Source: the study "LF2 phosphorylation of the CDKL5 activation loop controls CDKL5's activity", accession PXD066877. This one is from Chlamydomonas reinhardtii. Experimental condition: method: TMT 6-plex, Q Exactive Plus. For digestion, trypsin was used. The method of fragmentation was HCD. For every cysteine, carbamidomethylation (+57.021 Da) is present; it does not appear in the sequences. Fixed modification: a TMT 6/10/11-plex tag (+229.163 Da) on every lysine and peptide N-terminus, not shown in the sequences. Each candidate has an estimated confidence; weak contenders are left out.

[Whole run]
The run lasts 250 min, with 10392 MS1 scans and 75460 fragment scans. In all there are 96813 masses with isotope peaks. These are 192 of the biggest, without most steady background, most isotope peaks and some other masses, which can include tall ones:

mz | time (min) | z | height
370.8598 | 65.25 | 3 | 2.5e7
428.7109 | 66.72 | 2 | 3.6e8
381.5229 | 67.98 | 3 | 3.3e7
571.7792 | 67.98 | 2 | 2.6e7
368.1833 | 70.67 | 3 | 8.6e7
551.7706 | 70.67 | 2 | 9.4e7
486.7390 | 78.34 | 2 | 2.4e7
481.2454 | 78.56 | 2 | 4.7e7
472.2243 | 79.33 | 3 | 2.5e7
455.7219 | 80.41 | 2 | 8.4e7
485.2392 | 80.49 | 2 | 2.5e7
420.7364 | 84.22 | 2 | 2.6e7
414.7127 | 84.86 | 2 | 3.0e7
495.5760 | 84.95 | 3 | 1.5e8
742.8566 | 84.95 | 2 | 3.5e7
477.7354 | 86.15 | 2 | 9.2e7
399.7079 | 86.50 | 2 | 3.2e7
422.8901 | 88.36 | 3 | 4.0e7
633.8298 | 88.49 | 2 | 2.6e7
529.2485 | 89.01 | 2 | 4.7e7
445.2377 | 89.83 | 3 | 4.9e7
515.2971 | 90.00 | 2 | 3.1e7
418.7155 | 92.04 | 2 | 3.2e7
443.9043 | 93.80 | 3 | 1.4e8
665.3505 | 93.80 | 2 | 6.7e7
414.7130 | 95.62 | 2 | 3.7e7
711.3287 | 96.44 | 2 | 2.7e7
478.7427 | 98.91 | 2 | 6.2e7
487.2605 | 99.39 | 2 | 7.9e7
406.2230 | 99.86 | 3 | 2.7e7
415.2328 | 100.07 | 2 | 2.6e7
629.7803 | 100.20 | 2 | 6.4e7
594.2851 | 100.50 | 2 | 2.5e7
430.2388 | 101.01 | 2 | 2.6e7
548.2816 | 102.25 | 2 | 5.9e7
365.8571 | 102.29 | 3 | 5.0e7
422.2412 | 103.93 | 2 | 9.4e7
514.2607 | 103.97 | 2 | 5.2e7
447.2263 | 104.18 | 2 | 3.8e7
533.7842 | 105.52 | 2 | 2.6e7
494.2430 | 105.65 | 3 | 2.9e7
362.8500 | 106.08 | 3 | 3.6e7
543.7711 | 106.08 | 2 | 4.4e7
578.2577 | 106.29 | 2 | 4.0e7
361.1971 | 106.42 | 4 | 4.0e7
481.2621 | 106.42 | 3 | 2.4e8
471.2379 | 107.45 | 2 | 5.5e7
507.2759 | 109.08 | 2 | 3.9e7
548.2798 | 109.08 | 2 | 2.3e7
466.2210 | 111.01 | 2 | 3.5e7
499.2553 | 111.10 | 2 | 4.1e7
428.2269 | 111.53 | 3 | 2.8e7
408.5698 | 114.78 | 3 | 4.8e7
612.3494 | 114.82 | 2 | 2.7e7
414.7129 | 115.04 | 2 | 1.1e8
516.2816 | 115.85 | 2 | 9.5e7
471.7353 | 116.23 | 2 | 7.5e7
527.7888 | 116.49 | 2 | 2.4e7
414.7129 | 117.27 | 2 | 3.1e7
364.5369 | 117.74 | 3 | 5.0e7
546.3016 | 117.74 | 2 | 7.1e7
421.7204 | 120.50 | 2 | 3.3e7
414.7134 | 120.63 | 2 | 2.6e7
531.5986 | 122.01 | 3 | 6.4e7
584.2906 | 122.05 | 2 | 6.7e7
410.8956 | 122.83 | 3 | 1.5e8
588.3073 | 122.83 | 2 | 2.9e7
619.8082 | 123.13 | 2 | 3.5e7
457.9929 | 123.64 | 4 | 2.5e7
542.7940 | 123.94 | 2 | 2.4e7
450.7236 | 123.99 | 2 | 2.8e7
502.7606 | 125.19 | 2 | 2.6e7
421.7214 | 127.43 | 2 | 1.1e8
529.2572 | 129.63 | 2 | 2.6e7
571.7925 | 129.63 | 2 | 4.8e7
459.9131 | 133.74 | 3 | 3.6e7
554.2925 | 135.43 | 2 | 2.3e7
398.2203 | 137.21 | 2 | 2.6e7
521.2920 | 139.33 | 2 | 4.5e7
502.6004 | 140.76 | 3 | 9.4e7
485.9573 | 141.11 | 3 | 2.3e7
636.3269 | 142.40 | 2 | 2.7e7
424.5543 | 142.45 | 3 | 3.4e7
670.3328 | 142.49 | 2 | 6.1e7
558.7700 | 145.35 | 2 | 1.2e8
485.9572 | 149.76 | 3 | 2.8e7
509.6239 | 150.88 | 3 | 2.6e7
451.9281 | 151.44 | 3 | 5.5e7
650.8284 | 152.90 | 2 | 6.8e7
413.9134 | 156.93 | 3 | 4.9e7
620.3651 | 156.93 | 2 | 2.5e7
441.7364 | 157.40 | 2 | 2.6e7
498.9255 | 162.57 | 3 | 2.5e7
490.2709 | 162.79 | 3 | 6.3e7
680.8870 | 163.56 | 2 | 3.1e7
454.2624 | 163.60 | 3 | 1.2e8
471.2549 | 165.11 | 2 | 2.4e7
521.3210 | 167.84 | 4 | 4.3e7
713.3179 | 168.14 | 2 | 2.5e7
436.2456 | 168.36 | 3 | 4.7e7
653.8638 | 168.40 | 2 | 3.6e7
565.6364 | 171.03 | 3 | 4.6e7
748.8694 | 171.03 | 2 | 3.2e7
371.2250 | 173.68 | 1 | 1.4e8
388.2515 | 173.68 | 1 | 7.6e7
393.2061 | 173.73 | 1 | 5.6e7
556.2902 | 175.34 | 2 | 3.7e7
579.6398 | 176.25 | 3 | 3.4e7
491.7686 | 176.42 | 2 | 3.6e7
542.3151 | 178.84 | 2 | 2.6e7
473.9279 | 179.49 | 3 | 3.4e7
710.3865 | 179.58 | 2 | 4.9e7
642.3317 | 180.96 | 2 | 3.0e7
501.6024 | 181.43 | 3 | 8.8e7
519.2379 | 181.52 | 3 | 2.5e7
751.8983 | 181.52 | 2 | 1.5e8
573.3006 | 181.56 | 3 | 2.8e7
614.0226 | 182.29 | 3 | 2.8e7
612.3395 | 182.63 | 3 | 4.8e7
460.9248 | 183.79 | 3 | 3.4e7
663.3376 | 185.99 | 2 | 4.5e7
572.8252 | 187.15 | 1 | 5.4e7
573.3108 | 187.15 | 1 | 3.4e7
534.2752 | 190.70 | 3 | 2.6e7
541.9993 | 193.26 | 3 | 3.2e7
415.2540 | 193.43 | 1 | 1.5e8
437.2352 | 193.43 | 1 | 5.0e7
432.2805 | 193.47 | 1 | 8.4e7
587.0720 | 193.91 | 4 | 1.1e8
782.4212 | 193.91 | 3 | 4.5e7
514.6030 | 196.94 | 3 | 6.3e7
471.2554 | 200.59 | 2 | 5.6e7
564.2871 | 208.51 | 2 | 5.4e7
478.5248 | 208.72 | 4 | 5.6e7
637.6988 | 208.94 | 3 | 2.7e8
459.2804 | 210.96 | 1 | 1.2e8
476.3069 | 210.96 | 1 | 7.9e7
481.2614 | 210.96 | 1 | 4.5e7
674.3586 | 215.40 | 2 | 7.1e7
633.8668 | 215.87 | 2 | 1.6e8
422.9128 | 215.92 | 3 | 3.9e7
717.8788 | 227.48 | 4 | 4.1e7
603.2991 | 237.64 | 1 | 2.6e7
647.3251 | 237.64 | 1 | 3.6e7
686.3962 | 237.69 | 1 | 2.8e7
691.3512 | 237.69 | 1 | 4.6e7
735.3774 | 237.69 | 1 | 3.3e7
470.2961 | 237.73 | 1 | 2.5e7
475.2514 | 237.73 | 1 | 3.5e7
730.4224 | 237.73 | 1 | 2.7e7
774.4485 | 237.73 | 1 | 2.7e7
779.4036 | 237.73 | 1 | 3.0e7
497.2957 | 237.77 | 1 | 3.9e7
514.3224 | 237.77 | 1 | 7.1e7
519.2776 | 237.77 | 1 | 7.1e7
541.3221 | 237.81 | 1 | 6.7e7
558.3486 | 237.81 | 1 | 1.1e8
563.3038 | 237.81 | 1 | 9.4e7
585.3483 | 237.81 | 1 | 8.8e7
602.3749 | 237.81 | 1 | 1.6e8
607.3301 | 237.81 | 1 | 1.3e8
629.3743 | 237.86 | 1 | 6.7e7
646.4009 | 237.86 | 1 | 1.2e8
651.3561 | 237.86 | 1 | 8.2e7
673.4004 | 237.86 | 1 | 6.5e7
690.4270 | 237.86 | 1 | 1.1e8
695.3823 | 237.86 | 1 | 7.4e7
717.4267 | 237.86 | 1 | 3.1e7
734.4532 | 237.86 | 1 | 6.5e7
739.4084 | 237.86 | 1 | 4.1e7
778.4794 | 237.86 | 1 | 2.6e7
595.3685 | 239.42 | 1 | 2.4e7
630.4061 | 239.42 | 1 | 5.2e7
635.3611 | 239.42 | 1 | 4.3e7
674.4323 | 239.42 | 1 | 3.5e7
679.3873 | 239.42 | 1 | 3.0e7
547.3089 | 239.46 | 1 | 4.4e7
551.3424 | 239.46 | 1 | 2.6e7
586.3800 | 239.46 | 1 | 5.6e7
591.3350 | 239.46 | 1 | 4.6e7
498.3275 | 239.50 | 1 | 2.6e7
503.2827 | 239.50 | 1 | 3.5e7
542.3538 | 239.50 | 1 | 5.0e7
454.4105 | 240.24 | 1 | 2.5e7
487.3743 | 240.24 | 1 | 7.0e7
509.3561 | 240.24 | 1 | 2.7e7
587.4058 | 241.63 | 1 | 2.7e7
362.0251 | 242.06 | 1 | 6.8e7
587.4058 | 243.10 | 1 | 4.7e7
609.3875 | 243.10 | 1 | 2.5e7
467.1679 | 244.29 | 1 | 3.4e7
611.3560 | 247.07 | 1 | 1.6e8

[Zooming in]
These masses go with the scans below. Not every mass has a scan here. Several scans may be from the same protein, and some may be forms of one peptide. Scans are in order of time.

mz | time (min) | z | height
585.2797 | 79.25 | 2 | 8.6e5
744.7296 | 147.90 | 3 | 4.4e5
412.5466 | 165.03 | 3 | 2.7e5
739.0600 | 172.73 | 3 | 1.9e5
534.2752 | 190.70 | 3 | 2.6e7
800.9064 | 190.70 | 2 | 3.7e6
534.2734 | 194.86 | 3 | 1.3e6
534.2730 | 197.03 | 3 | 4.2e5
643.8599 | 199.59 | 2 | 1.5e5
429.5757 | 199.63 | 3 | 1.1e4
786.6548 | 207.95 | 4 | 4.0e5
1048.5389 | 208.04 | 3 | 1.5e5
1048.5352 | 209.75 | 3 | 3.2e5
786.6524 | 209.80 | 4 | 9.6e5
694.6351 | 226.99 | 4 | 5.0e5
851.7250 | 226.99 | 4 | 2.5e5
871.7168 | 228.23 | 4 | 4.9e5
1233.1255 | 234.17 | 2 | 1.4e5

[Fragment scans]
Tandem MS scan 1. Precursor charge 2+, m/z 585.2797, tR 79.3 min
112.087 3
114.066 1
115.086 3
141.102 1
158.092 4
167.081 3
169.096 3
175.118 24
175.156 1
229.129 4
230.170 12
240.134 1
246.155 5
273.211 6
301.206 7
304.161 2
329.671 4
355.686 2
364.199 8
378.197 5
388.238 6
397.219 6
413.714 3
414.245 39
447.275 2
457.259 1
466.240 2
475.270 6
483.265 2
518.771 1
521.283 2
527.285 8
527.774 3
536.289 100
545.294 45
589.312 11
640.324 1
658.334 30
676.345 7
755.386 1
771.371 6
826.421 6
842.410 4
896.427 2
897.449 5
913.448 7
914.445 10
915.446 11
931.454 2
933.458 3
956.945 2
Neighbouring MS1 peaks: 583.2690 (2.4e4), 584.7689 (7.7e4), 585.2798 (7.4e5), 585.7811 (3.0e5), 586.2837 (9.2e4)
Fragment ions:
175.118 → y1 +R
246.155 → y2 +A
414.245 → y4 +PA
301.206 → b1 +A
388.238 → b2 +S
475.270 → b3 +S
589.312 → b4 +N
158.092 → y1-NH3
229.129 → y2-NH3
397.219 → y4-NH3
483.265 → y5-H3PO4
771.371 → y8-H3PO4
457.259 → b3-H2O
658.334 → b5-H3PO4
755.386 → b6-H3PO4
826.421 → b7-H3PO4
273.211 → a1
447.275 → a3
536.289 → prec-H3PO4++
141.102 → internal-PA-CO
169.096 → internal-PA
240.134 → internal-PAA
112.087 → R-NH3 immonium
230.170 → whole tag
Candidates, best first:
1) ASSNS[Phospho]PAAR | 0.99
Source protein: non-specific serine/threonine protein kinase (CHLRE_01g001800v5, A0A2K3E4Q7)

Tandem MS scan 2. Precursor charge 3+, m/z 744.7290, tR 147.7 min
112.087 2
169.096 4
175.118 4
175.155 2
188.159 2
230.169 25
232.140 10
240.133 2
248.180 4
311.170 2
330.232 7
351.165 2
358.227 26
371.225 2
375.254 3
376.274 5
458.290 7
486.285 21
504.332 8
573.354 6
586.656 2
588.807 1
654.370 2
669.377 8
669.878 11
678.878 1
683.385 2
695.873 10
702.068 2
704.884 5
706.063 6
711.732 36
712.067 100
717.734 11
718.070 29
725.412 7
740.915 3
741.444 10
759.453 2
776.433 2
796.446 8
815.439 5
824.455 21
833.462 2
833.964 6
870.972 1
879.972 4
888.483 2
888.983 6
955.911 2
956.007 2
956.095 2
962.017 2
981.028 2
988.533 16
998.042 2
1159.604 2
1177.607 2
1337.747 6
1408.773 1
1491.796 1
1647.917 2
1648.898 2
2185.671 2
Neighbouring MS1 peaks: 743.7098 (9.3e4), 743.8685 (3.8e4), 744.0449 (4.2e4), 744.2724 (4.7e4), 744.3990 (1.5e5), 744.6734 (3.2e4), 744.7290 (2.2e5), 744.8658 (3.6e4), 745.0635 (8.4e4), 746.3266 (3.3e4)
Fragment ions:
376.274 → y1 +K
504.332 → y3 +GA
358.227 → b1 +Q
486.285 → b2 +Q
654.370 → b4 +PA
725.412 → b5 +A
796.446 → b6 +A
573.354 → y4-H3PO4
741.444 → y6-H3PO4
371.225 → y6-H3PO4++
1337.747 → y13-H3PO4
669.377 → y13-H3PO4++
1408.773 → y14-H3PO4
1647.917 → y17-H3PO4
824.455 → y17-H3PO4++
888.483 → y18-H3PO4++
815.439 → b16-H3PO4++
330.232 → a1
458.290 → a2
711.732 → prec-H3PO4+++
240.133 → internal-PAA
311.170 → internal-PAAA
112.087 → R-NH3 immonium
230.169 → whole tag
669.878 → y13-H3PO4++ iso1
712.067 → prec-H3PO4+++ iso1
888.983 → y18-H3PO4++ iso1
Candidates, best first:
1) QQPAAAPAAGGSRPAS[Phospho]GAK via the M+1 peak | 0.80
2) QQPAAAPAAGGS[Phospho]RPASGAK via the M+1 peak | 0.20
The peaks do not settle the modification site.
Source protein: non-specific serine/threonine protein kinase (CHLRE_01g001800v5, A0A2K3E4Q7)

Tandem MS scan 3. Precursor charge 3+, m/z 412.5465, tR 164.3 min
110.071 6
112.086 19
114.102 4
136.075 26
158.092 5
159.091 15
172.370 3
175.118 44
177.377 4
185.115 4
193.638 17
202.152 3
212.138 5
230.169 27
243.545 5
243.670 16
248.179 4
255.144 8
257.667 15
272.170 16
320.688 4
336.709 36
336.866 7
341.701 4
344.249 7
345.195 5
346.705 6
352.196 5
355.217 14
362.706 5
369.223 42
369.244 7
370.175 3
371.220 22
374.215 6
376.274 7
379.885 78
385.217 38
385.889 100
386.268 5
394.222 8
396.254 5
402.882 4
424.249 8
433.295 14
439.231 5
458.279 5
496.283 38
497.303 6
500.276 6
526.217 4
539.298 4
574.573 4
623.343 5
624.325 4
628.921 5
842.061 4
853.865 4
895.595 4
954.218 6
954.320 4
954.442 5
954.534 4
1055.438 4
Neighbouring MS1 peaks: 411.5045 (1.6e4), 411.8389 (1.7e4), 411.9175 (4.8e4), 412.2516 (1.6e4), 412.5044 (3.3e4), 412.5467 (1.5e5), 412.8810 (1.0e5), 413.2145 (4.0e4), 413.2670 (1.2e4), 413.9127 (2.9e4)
Fragment ions:
175.118 → y1 +R
272.170 → y2 +P
369.223 → y3 +P
185.115 → y3++
386.268 → b1 +R
193.638 → b1++
257.667 → b2++ +Q
158.092 → y1-NH3
255.144 → y2-NH3
352.196 → y3-NH3
624.325 → y5-H3PO4
497.303 → b2-NH3
341.701 → b3-H2O++
385.217 → b4-H3PO4++
379.885 → prec-H3PO4+++
112.086 → R-NH3 immonium
159.091 → W immonium
230.169 → whole tag
Candidates, best first:
1) RQWS[Phospho]PPR | 0.95
Source protein: non-specific serine/threonine protein kinase (CHLRE_01g001800v5, A0A2K3E4Q7)

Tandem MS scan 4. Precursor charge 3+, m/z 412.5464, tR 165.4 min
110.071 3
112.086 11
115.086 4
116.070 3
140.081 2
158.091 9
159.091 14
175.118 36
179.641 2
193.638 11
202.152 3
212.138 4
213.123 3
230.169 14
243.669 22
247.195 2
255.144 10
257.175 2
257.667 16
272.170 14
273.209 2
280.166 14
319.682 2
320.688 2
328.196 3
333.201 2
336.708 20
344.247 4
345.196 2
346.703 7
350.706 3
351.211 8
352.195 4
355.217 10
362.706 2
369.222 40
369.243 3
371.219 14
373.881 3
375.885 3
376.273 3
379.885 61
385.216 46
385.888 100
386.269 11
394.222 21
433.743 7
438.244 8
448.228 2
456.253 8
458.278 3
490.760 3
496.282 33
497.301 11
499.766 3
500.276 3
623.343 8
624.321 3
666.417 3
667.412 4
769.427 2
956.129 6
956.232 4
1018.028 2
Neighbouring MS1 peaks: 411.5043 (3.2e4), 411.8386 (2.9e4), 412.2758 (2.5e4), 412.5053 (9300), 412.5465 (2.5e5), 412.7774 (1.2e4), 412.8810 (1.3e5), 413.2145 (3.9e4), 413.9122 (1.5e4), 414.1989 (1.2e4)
The same precursor as scan 3. The peaks in common include that scan's b1, b1++, b2++, y1, y2 and y3.
Fragment ions:
175.118 → y1 +R
272.170 → y2 +P
369.222 → y3 +P
386.269 → b1 +R
193.638 → b1++
257.667 → b2++ +Q
350.706 → b3++ +W
158.091 → y1-NH3
255.144 → y2-NH3
351.211 → y3-H2O
352.195 → y3-NH3
438.244 → y4-H3PO4
624.321 → y5-H3PO4
497.301 → b2-NH3
769.427 → b4-H3PO4
385.216 → b4-H3PO4++
433.743 → b5-H3PO4++
379.885 → prec-H3PO4+++
112.086 → R-NH3 immonium
159.091 → W immonium
230.169 → whole tag
Candidates, best first:
1) RQWS[Phospho]PPR | 0.99
Source protein: non-specific serine/threonine protein kinase (CHLRE_01g001800v5, A0A2K3E4Q7)

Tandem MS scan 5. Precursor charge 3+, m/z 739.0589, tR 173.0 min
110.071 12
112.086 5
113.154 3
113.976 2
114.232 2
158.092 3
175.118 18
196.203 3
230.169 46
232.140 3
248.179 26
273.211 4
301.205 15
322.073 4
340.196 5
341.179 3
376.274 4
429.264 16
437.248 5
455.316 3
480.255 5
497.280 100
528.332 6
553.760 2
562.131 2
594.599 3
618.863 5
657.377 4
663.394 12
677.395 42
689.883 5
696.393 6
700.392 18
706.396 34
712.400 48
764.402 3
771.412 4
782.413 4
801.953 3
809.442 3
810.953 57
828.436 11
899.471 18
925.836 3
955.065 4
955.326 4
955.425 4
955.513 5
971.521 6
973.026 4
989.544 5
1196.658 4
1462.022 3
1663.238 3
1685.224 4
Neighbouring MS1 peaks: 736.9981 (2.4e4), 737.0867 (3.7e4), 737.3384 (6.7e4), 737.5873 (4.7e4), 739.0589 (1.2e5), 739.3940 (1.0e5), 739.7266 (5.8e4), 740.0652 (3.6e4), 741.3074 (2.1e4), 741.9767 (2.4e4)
Fragment ions:
175.118 → y1 +R
232.140 → y2 +G
497.280 → y5 +PPA
301.205 → b1 +A
429.264 → b2 +Q
528.332 → b3 +V
657.377 → b4 +E
771.412 → b6 +GG
828.436 → b7 +G
899.471 → b8 +A
677.395 → b10++ +PK
158.092 → y1-NH3
480.255 → y5-NH3
764.402 → y8-H3PO4
810.953 → b13-H3PO4++
273.211 → a1
706.396 → prec-H3PO4+++
455.316 → internal-PK
112.086 → R-NH3 immonium
230.169 → whole tag
Candidates, best first:
1) AQVEGGGAPKPST[Phospho]PPAGR | 0.85
2) AQVEGGGAPKPS[Phospho]TPPAGR | 0.10
The peaks do not settle the modification site.
Source protein: non-specific serine/threonine protein kinase (CHLRE_01g001800v5, A0A2K3E4Q7)

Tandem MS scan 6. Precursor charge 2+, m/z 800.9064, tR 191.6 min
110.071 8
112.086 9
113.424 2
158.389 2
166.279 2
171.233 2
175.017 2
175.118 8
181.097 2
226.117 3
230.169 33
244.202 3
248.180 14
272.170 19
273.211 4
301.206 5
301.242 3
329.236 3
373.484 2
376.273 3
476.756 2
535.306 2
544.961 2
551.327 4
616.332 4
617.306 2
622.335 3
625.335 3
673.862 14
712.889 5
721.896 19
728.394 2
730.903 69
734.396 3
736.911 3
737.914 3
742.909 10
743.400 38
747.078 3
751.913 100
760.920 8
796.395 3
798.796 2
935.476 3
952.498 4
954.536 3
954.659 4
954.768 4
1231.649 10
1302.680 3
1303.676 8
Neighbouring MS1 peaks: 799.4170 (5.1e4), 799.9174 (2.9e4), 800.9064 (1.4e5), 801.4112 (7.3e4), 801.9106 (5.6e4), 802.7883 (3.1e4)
Fragment ions:
175.118 → y1 +R
272.170 → y2 +P
301.206 → b1 +A
535.306 → b3 +SF
622.335 → b4 +S
796.395 → b6 +SS
952.498 → b7 +R
476.756 → b7++
551.327 → y5-H3PO4
935.476 → b7-NH3
1231.649 → b10-H3PO4
616.332 → b10-H3PO4++
273.211 → a1
751.913 → prec-H3PO4++
112.086 → R-NH3 immonium
230.169 → whole tag
Candidates, best first:
1) ASFSSSRPLS[Phospho]PR | 0.99
Source protein: Dynein axonemal heavy chain 7 (CHLRE_02g141606v5, A0A2K3E486)

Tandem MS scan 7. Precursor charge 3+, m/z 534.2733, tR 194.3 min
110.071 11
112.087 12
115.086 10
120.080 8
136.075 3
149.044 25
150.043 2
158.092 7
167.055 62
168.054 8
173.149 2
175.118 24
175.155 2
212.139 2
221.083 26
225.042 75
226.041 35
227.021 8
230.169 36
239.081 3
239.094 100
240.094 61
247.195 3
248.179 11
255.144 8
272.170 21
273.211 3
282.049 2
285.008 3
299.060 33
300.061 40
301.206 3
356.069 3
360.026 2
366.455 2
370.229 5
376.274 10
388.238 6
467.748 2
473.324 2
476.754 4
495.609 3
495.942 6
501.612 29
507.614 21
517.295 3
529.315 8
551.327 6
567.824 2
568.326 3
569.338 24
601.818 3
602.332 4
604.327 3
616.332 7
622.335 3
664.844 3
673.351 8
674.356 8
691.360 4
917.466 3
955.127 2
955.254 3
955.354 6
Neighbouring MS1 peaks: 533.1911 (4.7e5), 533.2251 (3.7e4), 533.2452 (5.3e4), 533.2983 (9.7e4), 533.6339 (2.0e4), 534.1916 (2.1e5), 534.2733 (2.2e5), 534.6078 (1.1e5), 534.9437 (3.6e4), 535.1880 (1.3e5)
Fragment ions:
175.118 → y1 +R
272.170 → y2 +P
569.338 → y5 +PLS
301.206 → b1 +A
388.238 → b2 +S
622.335 → b4 +FS
158.092 → y1-NH3
255.144 → y2-NH3
551.327 → y5-H2O
601.818 → y11-H3PO4++
370.229 → b2-H2O
517.295 → b3-H2O
604.327 → b4-H2O
691.360 → b5-H2O
467.748 → b7-H3PO4++
616.332 → b10-H3PO4++
273.211 → a1
501.612 → prec-H3PO4+++
112.087 → R-NH3 immonium
120.080 → F immonium
230.169 → whole tag
Candidates, best first:
1) ASFSSS[Phospho]RPLSPR | 0.45
2) ASFSS[Phospho]SRPLSPR | 0.35
3) ASFSSSRPLS[Phospho]PR | 0.10
4) ASFS[Phospho]SSRPLSPR | 0.05
The peaks do not settle the modification site.
Source protein: Dynein axonemal heavy chain 7 (CHLRE_02g141606v5, A0A2K3E486)

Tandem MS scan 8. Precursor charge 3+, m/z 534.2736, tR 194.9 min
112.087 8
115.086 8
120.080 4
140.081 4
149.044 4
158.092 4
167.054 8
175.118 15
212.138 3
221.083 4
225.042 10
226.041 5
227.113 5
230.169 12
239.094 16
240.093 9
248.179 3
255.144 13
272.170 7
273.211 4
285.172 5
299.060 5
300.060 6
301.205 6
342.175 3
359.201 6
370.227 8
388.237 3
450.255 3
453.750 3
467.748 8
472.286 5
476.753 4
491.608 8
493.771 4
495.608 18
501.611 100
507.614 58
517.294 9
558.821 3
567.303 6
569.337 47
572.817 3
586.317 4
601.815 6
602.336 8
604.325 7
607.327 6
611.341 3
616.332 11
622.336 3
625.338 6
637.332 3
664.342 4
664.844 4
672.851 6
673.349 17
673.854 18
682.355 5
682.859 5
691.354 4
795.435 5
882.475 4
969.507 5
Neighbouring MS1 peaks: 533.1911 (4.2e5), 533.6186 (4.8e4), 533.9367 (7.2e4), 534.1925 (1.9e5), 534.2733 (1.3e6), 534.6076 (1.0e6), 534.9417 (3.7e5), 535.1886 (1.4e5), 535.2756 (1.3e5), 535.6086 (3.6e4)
Same neutral mass as scan 6, in a different charge state, but 3 min later. A modification may sit on another residue here, which would move the fragments between the two sites. Shared peaks include that scan's b1, y1 and y2.
Fragment ions:
175.118 → y1 +R
272.170 → y2 +P
359.201 → y3 +S
472.286 → y4 +L
569.337 → y5 +P
285.172 → y5++
450.255 → y8++ +SSR
493.771 → y9++ +S
567.303 → y10++ +F
301.205 → b1 +A
158.092 → y1-NH3
255.144 → y2-NH3
342.175 → y3-NH3
795.435 → y7-NH3
882.475 → y8-NH3
969.507 → y9-NH3
601.815 → y11-H3PO4++
370.227 → b2-H3PO4
517.294 → b3-H3PO4
604.325 → b4-H3PO4
691.354 → b5-H3PO4
467.748 → b7-H3PO4++
572.817 → b9-H3PO4++
616.332 → b10-H3PO4++
273.211 → a1
501.611 → prec-H3PO4+++
112.087 → R-NH3 immonium
120.080 → F immonium
230.169 → whole tag
Candidates, best first:
1) AS[Phospho]FSSSRPLSPR | 0.98
Source protein: Dynein axonemal heavy chain 7 (CHLRE_02g141606v5, A0A2K3E486)

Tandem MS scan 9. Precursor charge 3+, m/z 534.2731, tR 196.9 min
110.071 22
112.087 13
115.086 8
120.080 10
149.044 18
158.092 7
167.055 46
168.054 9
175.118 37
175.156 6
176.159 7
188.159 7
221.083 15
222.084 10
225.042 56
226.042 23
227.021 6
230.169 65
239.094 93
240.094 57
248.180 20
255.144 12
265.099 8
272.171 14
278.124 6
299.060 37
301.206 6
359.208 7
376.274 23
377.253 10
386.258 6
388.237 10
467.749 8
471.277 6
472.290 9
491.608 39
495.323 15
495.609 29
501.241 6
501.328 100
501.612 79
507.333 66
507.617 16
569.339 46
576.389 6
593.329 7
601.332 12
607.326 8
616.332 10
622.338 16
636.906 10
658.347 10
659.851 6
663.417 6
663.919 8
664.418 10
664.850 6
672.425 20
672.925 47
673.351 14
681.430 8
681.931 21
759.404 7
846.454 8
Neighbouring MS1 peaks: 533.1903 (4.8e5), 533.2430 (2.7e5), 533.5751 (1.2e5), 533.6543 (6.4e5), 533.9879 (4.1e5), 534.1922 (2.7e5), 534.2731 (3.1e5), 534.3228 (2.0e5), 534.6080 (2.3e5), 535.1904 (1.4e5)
The same neutral mass as scan 6, in a different charge state, but 5 min later. A modification may sit on another residue here, which would move the fragments between the two sites. The peaks in common include scan 6's b1, b4, y1 and y2.
Fragment ions:
175.118 → y1 +R
272.171 → y2 +P
472.290 → y4 +LS
569.339 → y5 +P
301.206 → b1 +A
388.237 → b2 +S
622.338 → b4 +FS
158.092 → y1-NH3
255.144 → y2-NH3
467.749 → b7-H3PO4++
616.332 → b10-H3PO4++
501.612 → prec-H3PO4+++
112.087 → R-NH3 immonium
120.080 → F immonium
230.169 → whole tag
Candidates, best first:
1) ASFSS[Phospho]SRPLSPR | 0.55
2) ASFSSS[Phospho]RPLSPR | 0.40
3) ASFS[Phospho]SSRPLSPR | 0.05
The peaks do not settle the modification site.
Source protein: Dynein axonemal heavy chain 7 (CHLRE_02g141606v5, A0A2K3E486)

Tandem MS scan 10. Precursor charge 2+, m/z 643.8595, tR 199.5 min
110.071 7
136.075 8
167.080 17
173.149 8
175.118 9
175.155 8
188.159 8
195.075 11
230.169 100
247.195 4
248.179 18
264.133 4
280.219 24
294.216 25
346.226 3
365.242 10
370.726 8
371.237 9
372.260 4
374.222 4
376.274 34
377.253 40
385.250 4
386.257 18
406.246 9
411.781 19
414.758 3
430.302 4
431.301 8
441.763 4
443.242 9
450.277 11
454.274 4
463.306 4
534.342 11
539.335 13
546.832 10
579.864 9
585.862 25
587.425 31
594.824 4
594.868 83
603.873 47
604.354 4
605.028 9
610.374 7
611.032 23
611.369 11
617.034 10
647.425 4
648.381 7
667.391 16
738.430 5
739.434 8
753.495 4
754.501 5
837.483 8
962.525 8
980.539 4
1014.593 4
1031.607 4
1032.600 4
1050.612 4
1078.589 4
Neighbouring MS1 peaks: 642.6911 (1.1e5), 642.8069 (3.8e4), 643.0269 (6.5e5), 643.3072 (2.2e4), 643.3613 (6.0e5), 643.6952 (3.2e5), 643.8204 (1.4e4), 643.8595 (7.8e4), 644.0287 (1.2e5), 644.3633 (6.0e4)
Fragment ions:
376.274 → y1 +K
463.306 → y2 +S
534.342 → y3 +A
647.425 → y4 +I
374.222 → b2 +GS
443.242 → b3-H3PO4
346.226 → a2
594.868 → prec-H3PO4++
230.169 → whole tag
Candidates, best first:
1) GSS[Phospho]VIASK | 0.98
Source protein: Cilia- and flagella-associated protein 418 (CHLRE_17g722400v5, A0A2K3CQE3)

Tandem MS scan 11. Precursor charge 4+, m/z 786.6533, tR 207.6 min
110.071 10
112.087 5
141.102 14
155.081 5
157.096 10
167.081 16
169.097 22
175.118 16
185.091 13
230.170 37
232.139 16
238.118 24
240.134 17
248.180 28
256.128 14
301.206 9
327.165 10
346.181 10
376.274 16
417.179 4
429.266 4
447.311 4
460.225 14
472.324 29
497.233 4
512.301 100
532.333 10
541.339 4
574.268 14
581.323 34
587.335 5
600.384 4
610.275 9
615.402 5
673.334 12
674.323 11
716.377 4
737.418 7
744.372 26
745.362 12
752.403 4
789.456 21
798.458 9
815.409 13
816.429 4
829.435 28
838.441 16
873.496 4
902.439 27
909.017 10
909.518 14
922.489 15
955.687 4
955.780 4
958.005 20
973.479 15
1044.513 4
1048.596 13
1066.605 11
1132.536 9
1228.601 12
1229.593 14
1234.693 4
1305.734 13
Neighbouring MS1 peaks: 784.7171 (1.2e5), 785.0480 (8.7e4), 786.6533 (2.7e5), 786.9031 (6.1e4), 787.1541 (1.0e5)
Fragment ions:
175.118 → y1 +R
232.139 → y2 +G
346.181 → y3 +N
460.225 → y4 +N
574.268 → y5 +N
673.334 → y6 +V
744.372 → y7 +A
815.409 → y8 +A
902.439 → y9 +S
973.479 → y10 +A
1044.513 → y11 +A
1228.601 → y13 +PS
301.206 → b1 +A
429.266 → b2 +Q
610.275 → b3 +T[Phospho]
581.323 → b6++ +PPK
752.403 → b10++
838.441 → b12++ +AT
922.489 → b14++ +PA
958.005 → b15++ +A
512.301 → b3-H3PO4
532.333 → b6-H3PO4++
789.456 → b12-H3PO4++
829.435 → b12-H2O++
873.496 → b14-H3PO4++
909.017 → b15-H3PO4++
141.102 → internal-PA-CO
157.096 → internal-PS-CO
167.081 → internal-PS-H2O
169.097 → internal-PA
185.091 → internal-PS
238.118 → internal-APS-H2O
240.134 → internal-PAA
256.128 → internal-APS
327.165 → internal-AAPS
112.087 → R-NH3 immonium
230.170 → whole tag
909.518 → b15-H3PO4++ iso1
Candidates, best first:
1) AQT[Phospho]PPKPSSAATPAAPSAASAAVNNNGR via the M+1 peak | 0.90
Source protein: non-specific serine/threonine protein kinase (CHLRE_01g001800v5, A0A2K3E4Q7)

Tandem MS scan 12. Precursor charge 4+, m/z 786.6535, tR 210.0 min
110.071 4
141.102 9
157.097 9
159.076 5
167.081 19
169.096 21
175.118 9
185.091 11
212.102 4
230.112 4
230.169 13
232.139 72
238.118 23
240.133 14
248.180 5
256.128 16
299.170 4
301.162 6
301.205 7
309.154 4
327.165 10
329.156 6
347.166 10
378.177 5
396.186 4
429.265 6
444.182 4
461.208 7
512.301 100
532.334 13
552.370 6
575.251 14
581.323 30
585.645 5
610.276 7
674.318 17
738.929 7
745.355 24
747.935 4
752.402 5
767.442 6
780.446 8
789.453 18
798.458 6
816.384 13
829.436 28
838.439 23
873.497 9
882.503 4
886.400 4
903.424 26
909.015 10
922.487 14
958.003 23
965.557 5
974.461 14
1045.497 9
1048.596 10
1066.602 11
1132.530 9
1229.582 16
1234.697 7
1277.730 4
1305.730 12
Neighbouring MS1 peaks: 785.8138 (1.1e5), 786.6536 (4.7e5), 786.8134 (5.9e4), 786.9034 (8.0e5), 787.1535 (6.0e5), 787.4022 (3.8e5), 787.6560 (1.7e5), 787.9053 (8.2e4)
Fragment ions:
175.118 → y1 +R
232.139 → y2 +G
347.166 → y3 +N[Deamidated]
461.208 → y4 +N
575.251 → y5 +N
674.318 → y6 +V
745.355 → y7 +A
903.424 → y9 +SA
974.461 → y10 +A
1045.497 → y11 +A
1132.530 → y12 +S
1229.582 → y13 +P
301.205 → b1 +A
429.265 → b2 +Q
610.276 → b3 +T[Phospho]
581.323 → b6++ +PPK
752.402 → b10++
838.439 → b12++ +AT
922.487 → b14++ +PA
958.003 → b15++ +A
329.156 → y3-H2O
444.182 → y4-NH3
886.400 → y9-NH3
512.301 → b3-H3PO4
532.334 → b6-H3PO4++
738.929 → b11-H3PO4++
789.453 → b12-H3PO4++
829.436 → b12-H2O++
873.497 → b14-H3PO4++
909.015 → b15-H3PO4++
141.102 → internal-PA-CO
157.097 → internal-PS-CO
159.076 → internal-SA
167.081 → internal-PS-H2O
169.096 → internal-PA
185.091 → internal-PS
212.102 → internal-SAA-H2O
230.112 → internal-SAA
238.118 → internal-APS-H2O
240.133 → internal-PAA
256.128 → internal-APS
327.165 → internal-AAPS
552.370 → internal-PPK
230.169 → whole tag
Candidates, best first:
1) AQT[Phospho]PPKPSSAATPAAPSAASAAVNNN[Deamidated]GR | 0.90
Source protein: non-specific serine/threonine protein kinase (CHLRE_01g001800v5, A0A2K3E4Q7)

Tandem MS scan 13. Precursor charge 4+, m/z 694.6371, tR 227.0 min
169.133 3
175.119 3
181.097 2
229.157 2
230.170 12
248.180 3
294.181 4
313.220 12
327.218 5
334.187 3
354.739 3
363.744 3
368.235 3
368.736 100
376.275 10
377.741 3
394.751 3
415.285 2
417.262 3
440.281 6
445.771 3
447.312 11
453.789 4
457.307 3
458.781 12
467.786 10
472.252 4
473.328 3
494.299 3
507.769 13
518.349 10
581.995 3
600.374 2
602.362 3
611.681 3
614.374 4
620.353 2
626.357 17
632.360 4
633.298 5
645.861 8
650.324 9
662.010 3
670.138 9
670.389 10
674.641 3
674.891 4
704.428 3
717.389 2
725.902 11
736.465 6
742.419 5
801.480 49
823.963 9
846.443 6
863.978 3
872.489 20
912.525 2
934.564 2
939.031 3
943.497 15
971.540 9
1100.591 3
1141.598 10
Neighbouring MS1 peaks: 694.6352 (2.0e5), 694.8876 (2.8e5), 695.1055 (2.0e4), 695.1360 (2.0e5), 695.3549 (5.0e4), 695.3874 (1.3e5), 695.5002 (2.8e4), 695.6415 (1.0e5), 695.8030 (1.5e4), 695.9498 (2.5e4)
Fragment ions:
376.275 → y1 +K
447.312 → y2 +A
518.349 → y3 +A
704.428 → y4 +W
801.480 → y5 +P
1100.591 → y8 +PSD
725.902 → y11++ +PPR
823.963 → y13++ +PV
872.489 → y14++ +P
581.995 → y14+++
971.540 → y16++ +PT
457.307 → b2 +AR
229.157 → b2++
327.218 → b4++ +PV
717.389 → y11-NH3++
863.978 → y14-NH3++
440.281 → b2-NH3
736.465 → b5-H3PO4
368.736 → b5-H3PO4++
417.262 → b6-H3PO4++
934.564 → b7-H3PO4
467.786 → b7-H3PO4++
507.769 → b7-H2O++
614.374 → b10-H3PO4++
939.031 → b16-H3PO4++
670.138 → prec-H3PO4++++
294.181 → internal-PPV
650.324 → internal-PPRPSD
230.170 → whole tag
670.389 → prec-H3PO4++++ iso1
Candidates, best first:
1) ARPVT[Phospho]PTPPVPPRPSDPWAAK | 0.90
Source protein: non-specific serine/threonine protein kinase (CHLRE_01g001800v5, A0A2K3E4Q7)

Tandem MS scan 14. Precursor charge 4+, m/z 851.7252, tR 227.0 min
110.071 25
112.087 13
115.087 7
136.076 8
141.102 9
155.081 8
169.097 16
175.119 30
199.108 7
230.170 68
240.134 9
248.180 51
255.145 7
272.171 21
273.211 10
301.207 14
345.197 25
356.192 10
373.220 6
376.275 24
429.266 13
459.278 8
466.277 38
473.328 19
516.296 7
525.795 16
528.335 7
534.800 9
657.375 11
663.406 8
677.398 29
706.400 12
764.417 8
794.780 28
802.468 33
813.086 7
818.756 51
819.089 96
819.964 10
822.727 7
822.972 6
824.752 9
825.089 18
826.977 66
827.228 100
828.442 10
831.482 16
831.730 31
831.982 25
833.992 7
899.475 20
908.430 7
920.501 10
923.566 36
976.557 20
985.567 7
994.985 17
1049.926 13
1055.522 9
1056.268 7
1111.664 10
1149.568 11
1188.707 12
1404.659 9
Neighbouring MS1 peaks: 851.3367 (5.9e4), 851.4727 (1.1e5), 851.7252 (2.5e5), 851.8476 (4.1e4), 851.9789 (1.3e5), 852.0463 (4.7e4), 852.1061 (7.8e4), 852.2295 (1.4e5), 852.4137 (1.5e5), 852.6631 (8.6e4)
Fragment ions:
175.119 → y1 +R
373.220 → y3 +PT
923.566 → y8
301.207 → b1 +A
429.266 → b2 +Q
528.335 → b3 +V
657.375 → b4 +E
828.442 → b7 +GGG
899.475 → b8 +A
677.398 → b10++ +PK
819.964 → b13++ +PST
706.400 → b18+++
356.192 → y3-NH3
1188.707 → y11-H3PO4
833.992 → y16-H3PO4++
976.557 → y19-H3PO4++
273.211 → a1
826.977 → prec-H3PO4++++
112.087 → R-NH3 immonium
230.170 → whole tag
827.228 → prec-H3PO4++++ iso1
Candidates, best first:
1) AQVEGGGAPKPSTPPAGRPVS[Phospho]PLLQVPTR via the M+1 peak | 0.85
Source protein: non-specific serine/threonine protein kinase (CHLRE_01g001800v5, A0A2K3E4Q7)

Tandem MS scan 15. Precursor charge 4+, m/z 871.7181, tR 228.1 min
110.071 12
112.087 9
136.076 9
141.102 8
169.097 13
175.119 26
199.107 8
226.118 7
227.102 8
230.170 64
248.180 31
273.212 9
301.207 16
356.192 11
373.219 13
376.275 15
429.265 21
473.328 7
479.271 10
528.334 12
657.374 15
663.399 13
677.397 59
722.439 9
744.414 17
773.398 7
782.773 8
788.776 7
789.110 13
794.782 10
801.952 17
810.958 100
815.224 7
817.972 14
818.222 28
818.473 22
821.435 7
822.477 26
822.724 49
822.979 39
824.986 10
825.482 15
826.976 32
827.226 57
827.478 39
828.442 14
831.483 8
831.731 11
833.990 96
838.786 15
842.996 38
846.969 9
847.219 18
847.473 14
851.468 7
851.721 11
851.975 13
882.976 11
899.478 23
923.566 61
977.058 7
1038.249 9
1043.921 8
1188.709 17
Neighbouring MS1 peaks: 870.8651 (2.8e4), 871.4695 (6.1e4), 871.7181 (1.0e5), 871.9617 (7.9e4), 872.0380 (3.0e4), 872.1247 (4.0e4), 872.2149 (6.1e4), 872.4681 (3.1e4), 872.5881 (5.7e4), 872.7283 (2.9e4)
Fragment ions:
175.119 → y1 +R
373.219 → y3 +PT
923.566 → y8
882.976 → y16++
301.207 → b1 +A
429.265 → b2 +Q
528.334 → b3 +V
657.374 → b4 +E
828.442 → b7 +GGG
899.478 → b8 +A
677.397 → b10++ +PK
356.192 → y3-NH3
1188.709 → y11-H3PO4
833.990 → y16-H3PO4++
810.958 → b13-H3PO4++
273.212 → a1
846.969 → prec-H3PO4++++
226.118 → internal-GAP
479.271 → internal-PPAGR
112.087 → R-NH3 immonium
230.170 → whole tag
847.219 → prec-H3PO4++++ iso1
847.473 → prec-H3PO4++++ iso2
Candidates, best first:
1) AQVEGGGAPKPST[Phospho]PPAGRPVS[Phospho]PLLQVPTR via the M+1 peak | 0.75
2) AQVEGGGAPKPS[Phospho]TPPAGRPVS[Phospho]PLLQVPTR via the M+1 peak | 0.10
The peaks do not settle the modification site.
Source protein: non-specific serine/threonine protein kinase (CHLRE_01g001800v5, A0A2K3E4Q7)

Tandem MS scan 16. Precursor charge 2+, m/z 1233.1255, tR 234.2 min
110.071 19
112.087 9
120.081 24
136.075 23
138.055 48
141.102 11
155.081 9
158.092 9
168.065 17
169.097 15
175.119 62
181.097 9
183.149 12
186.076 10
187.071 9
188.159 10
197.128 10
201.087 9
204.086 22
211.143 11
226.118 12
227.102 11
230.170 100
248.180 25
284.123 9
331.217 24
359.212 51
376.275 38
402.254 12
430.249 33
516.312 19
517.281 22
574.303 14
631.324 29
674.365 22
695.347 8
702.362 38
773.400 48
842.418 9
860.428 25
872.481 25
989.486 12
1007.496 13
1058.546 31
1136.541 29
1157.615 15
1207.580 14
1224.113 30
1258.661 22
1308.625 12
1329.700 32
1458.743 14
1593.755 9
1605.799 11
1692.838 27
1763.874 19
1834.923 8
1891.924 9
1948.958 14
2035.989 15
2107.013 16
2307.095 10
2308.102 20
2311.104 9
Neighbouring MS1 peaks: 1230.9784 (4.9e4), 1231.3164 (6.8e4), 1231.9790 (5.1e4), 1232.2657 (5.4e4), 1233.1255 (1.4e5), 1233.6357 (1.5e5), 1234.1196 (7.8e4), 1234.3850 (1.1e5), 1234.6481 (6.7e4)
Fragment ions:
175.119 → y1 +R
516.312 → y4 +VLE
872.481 → y8
1058.546 → y10 +GE
1157.615 → y11 +V
1258.661 → y12 +T
1329.700 → y13 +A
1458.743 → y14 +E
1605.799 → y15 +F
1834.923 → y18 +AAS
1891.924 → y19 +G
1948.958 → y20 +G
2035.989 → y21 +S
2107.013 → y22 +A
359.212 → b1 +E
430.249 → b2 +A
517.281 → b3 +S
574.303 → b4 +G
631.324 → b5 +G
702.362 → b6 +A
773.400 → b7 +A
860.428 → b8 +S
1007.496 → b9 +F
1136.541 → b10 +E
1207.580 → b11 +A
1308.625 → b12 +T
1593.755 → b15 +VGE
1692.838 → b16 +V
1763.874 → b17 +A
158.092 → y1-NH3
842.418 → b8-H2O
989.486 → b9-H2O
331.217 → a1
402.254 → a2
674.365 → a6
1224.113 → prec-H2O++
187.071 → internal-GE
201.087 → internal-EA
112.087 → R-NH3 immonium
120.081 → F immonium
230.170 → whole tag
Candidates, best first:
1) EASGGAASFEATVGEVAGEVLER | 0.99
Source protein: Dynein axonemal heavy chain 7 (CHLRE_02g141606v5, A0A2K3E486)

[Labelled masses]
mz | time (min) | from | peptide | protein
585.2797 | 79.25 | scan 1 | ASSNS[Phospho]PAAR | non-specific serine/threonine protein kinase (A0A2K3E4Q7)
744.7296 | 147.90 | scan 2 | QQPAAAPAAGGSRPAS[Phospho]GAK via the M+1 peak (site uncertain) | non-specific serine/threonine protein kinase (A0A2K3E4Q7)
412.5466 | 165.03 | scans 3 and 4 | RQWS[Phospho]PPR | non-specific serine/threonine protein kinase (A0A2K3E4Q7)
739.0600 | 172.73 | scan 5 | AQVEGGGAPKPST[Phospho]PPAGR (site uncertain) | non-specific serine/threonine protein kinase (A0A2K3E4Q7)
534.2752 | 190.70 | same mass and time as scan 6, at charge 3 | ASFSSSRPLS[Phospho]PR | Dynein axonemal heavy chain 7 (A0A2K3E486)
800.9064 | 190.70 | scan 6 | ASFSSSRPLS[Phospho]PR | Dynein axonemal heavy chain 7 (A0A2K3E486)
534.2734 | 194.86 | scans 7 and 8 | AS[Phospho]FSSSRPLSPR | Dynein axonemal heavy chain 7 (A0A2K3E486)
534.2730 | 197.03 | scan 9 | ASFSS[Phospho]SRPLSPR (site uncertain) | Dynein axonemal heavy chain 7 (A0A2K3E486)
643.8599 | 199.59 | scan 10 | GSS[Phospho]VIASK | Cilia- and flagella-associated protein 418 (A0A2K3CQE3)
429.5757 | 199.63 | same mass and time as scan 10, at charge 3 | GSS[Phospho]VIASK | Cilia- and flagella-associated protein 418 (A0A2K3CQE3)
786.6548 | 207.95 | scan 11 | AQT[Phospho]PPKPSSAATPAAPSAASAAVNNNGR via the M+1 peak | non-specific serine/threonine protein kinase (A0A2K3E4Q7)
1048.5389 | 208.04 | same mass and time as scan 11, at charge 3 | AQT[Phospho]PPKPSSAATPAAPSAASAAVNNNGR via the M+1 peak | non-specific serine/threonine protein kinase (A0A2K3E4Q7)
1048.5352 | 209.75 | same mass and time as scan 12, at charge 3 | AQT[Phospho]PPKPSSAATPAAPSAASAAVNNN[Deamidated]GR | non-specific serine/threonine protein kinase (A0A2K3E4Q7)
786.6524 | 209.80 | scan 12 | AQT[Phospho]PPKPSSAATPAAPSAASAAVNNN[Deamidated]GR | non-specific serine/threonine protein kinase (A0A2K3E4Q7)
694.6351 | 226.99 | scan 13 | ARPVT[Phospho]PTPPVPPRPSDPWAAK | non-specific serine/threonine protein kinase (A0A2K3E4Q7)
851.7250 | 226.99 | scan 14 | AQVEGGGAPKPSTPPAGRPVS[Phospho]PLLQVPTR via the M+1 peak | non-specific serine/threonine protein kinase (A0A2K3E4Q7)
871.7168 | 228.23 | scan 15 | AQVEGGGAPKPST[Phospho]PPAGRPVS[Phospho]PLLQVPTR via the M+1 peak (site uncertain) | non-specific serine/threonine protein kinase (A0A2K3E4Q7)
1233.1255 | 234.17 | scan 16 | EASGGAASFEATVGEVAGEVLER | Dynein axonemal heavy chain 7 (A0A2K3E486)

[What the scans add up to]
- Scans 1, 2, 3, 4, 5, 11, 12, 13, 14 and 15: 7 peptides of non-specific serine/threonine protein kinase (CHLRE_01g001800v5, A0A2K3E4Q7). These scans cover residues 361-369, 602-608, 686-704, 734-783 and 834-861 of its 1003 residues.
- Scans 6, 7, 8, 9 and 16: 2 peptides of Dynein axonemal heavy chain 7 (CHLRE_02g141606v5, A0A2K3E486). These scans cover residues 150-161 and 3864-3886 of its 4152 residues.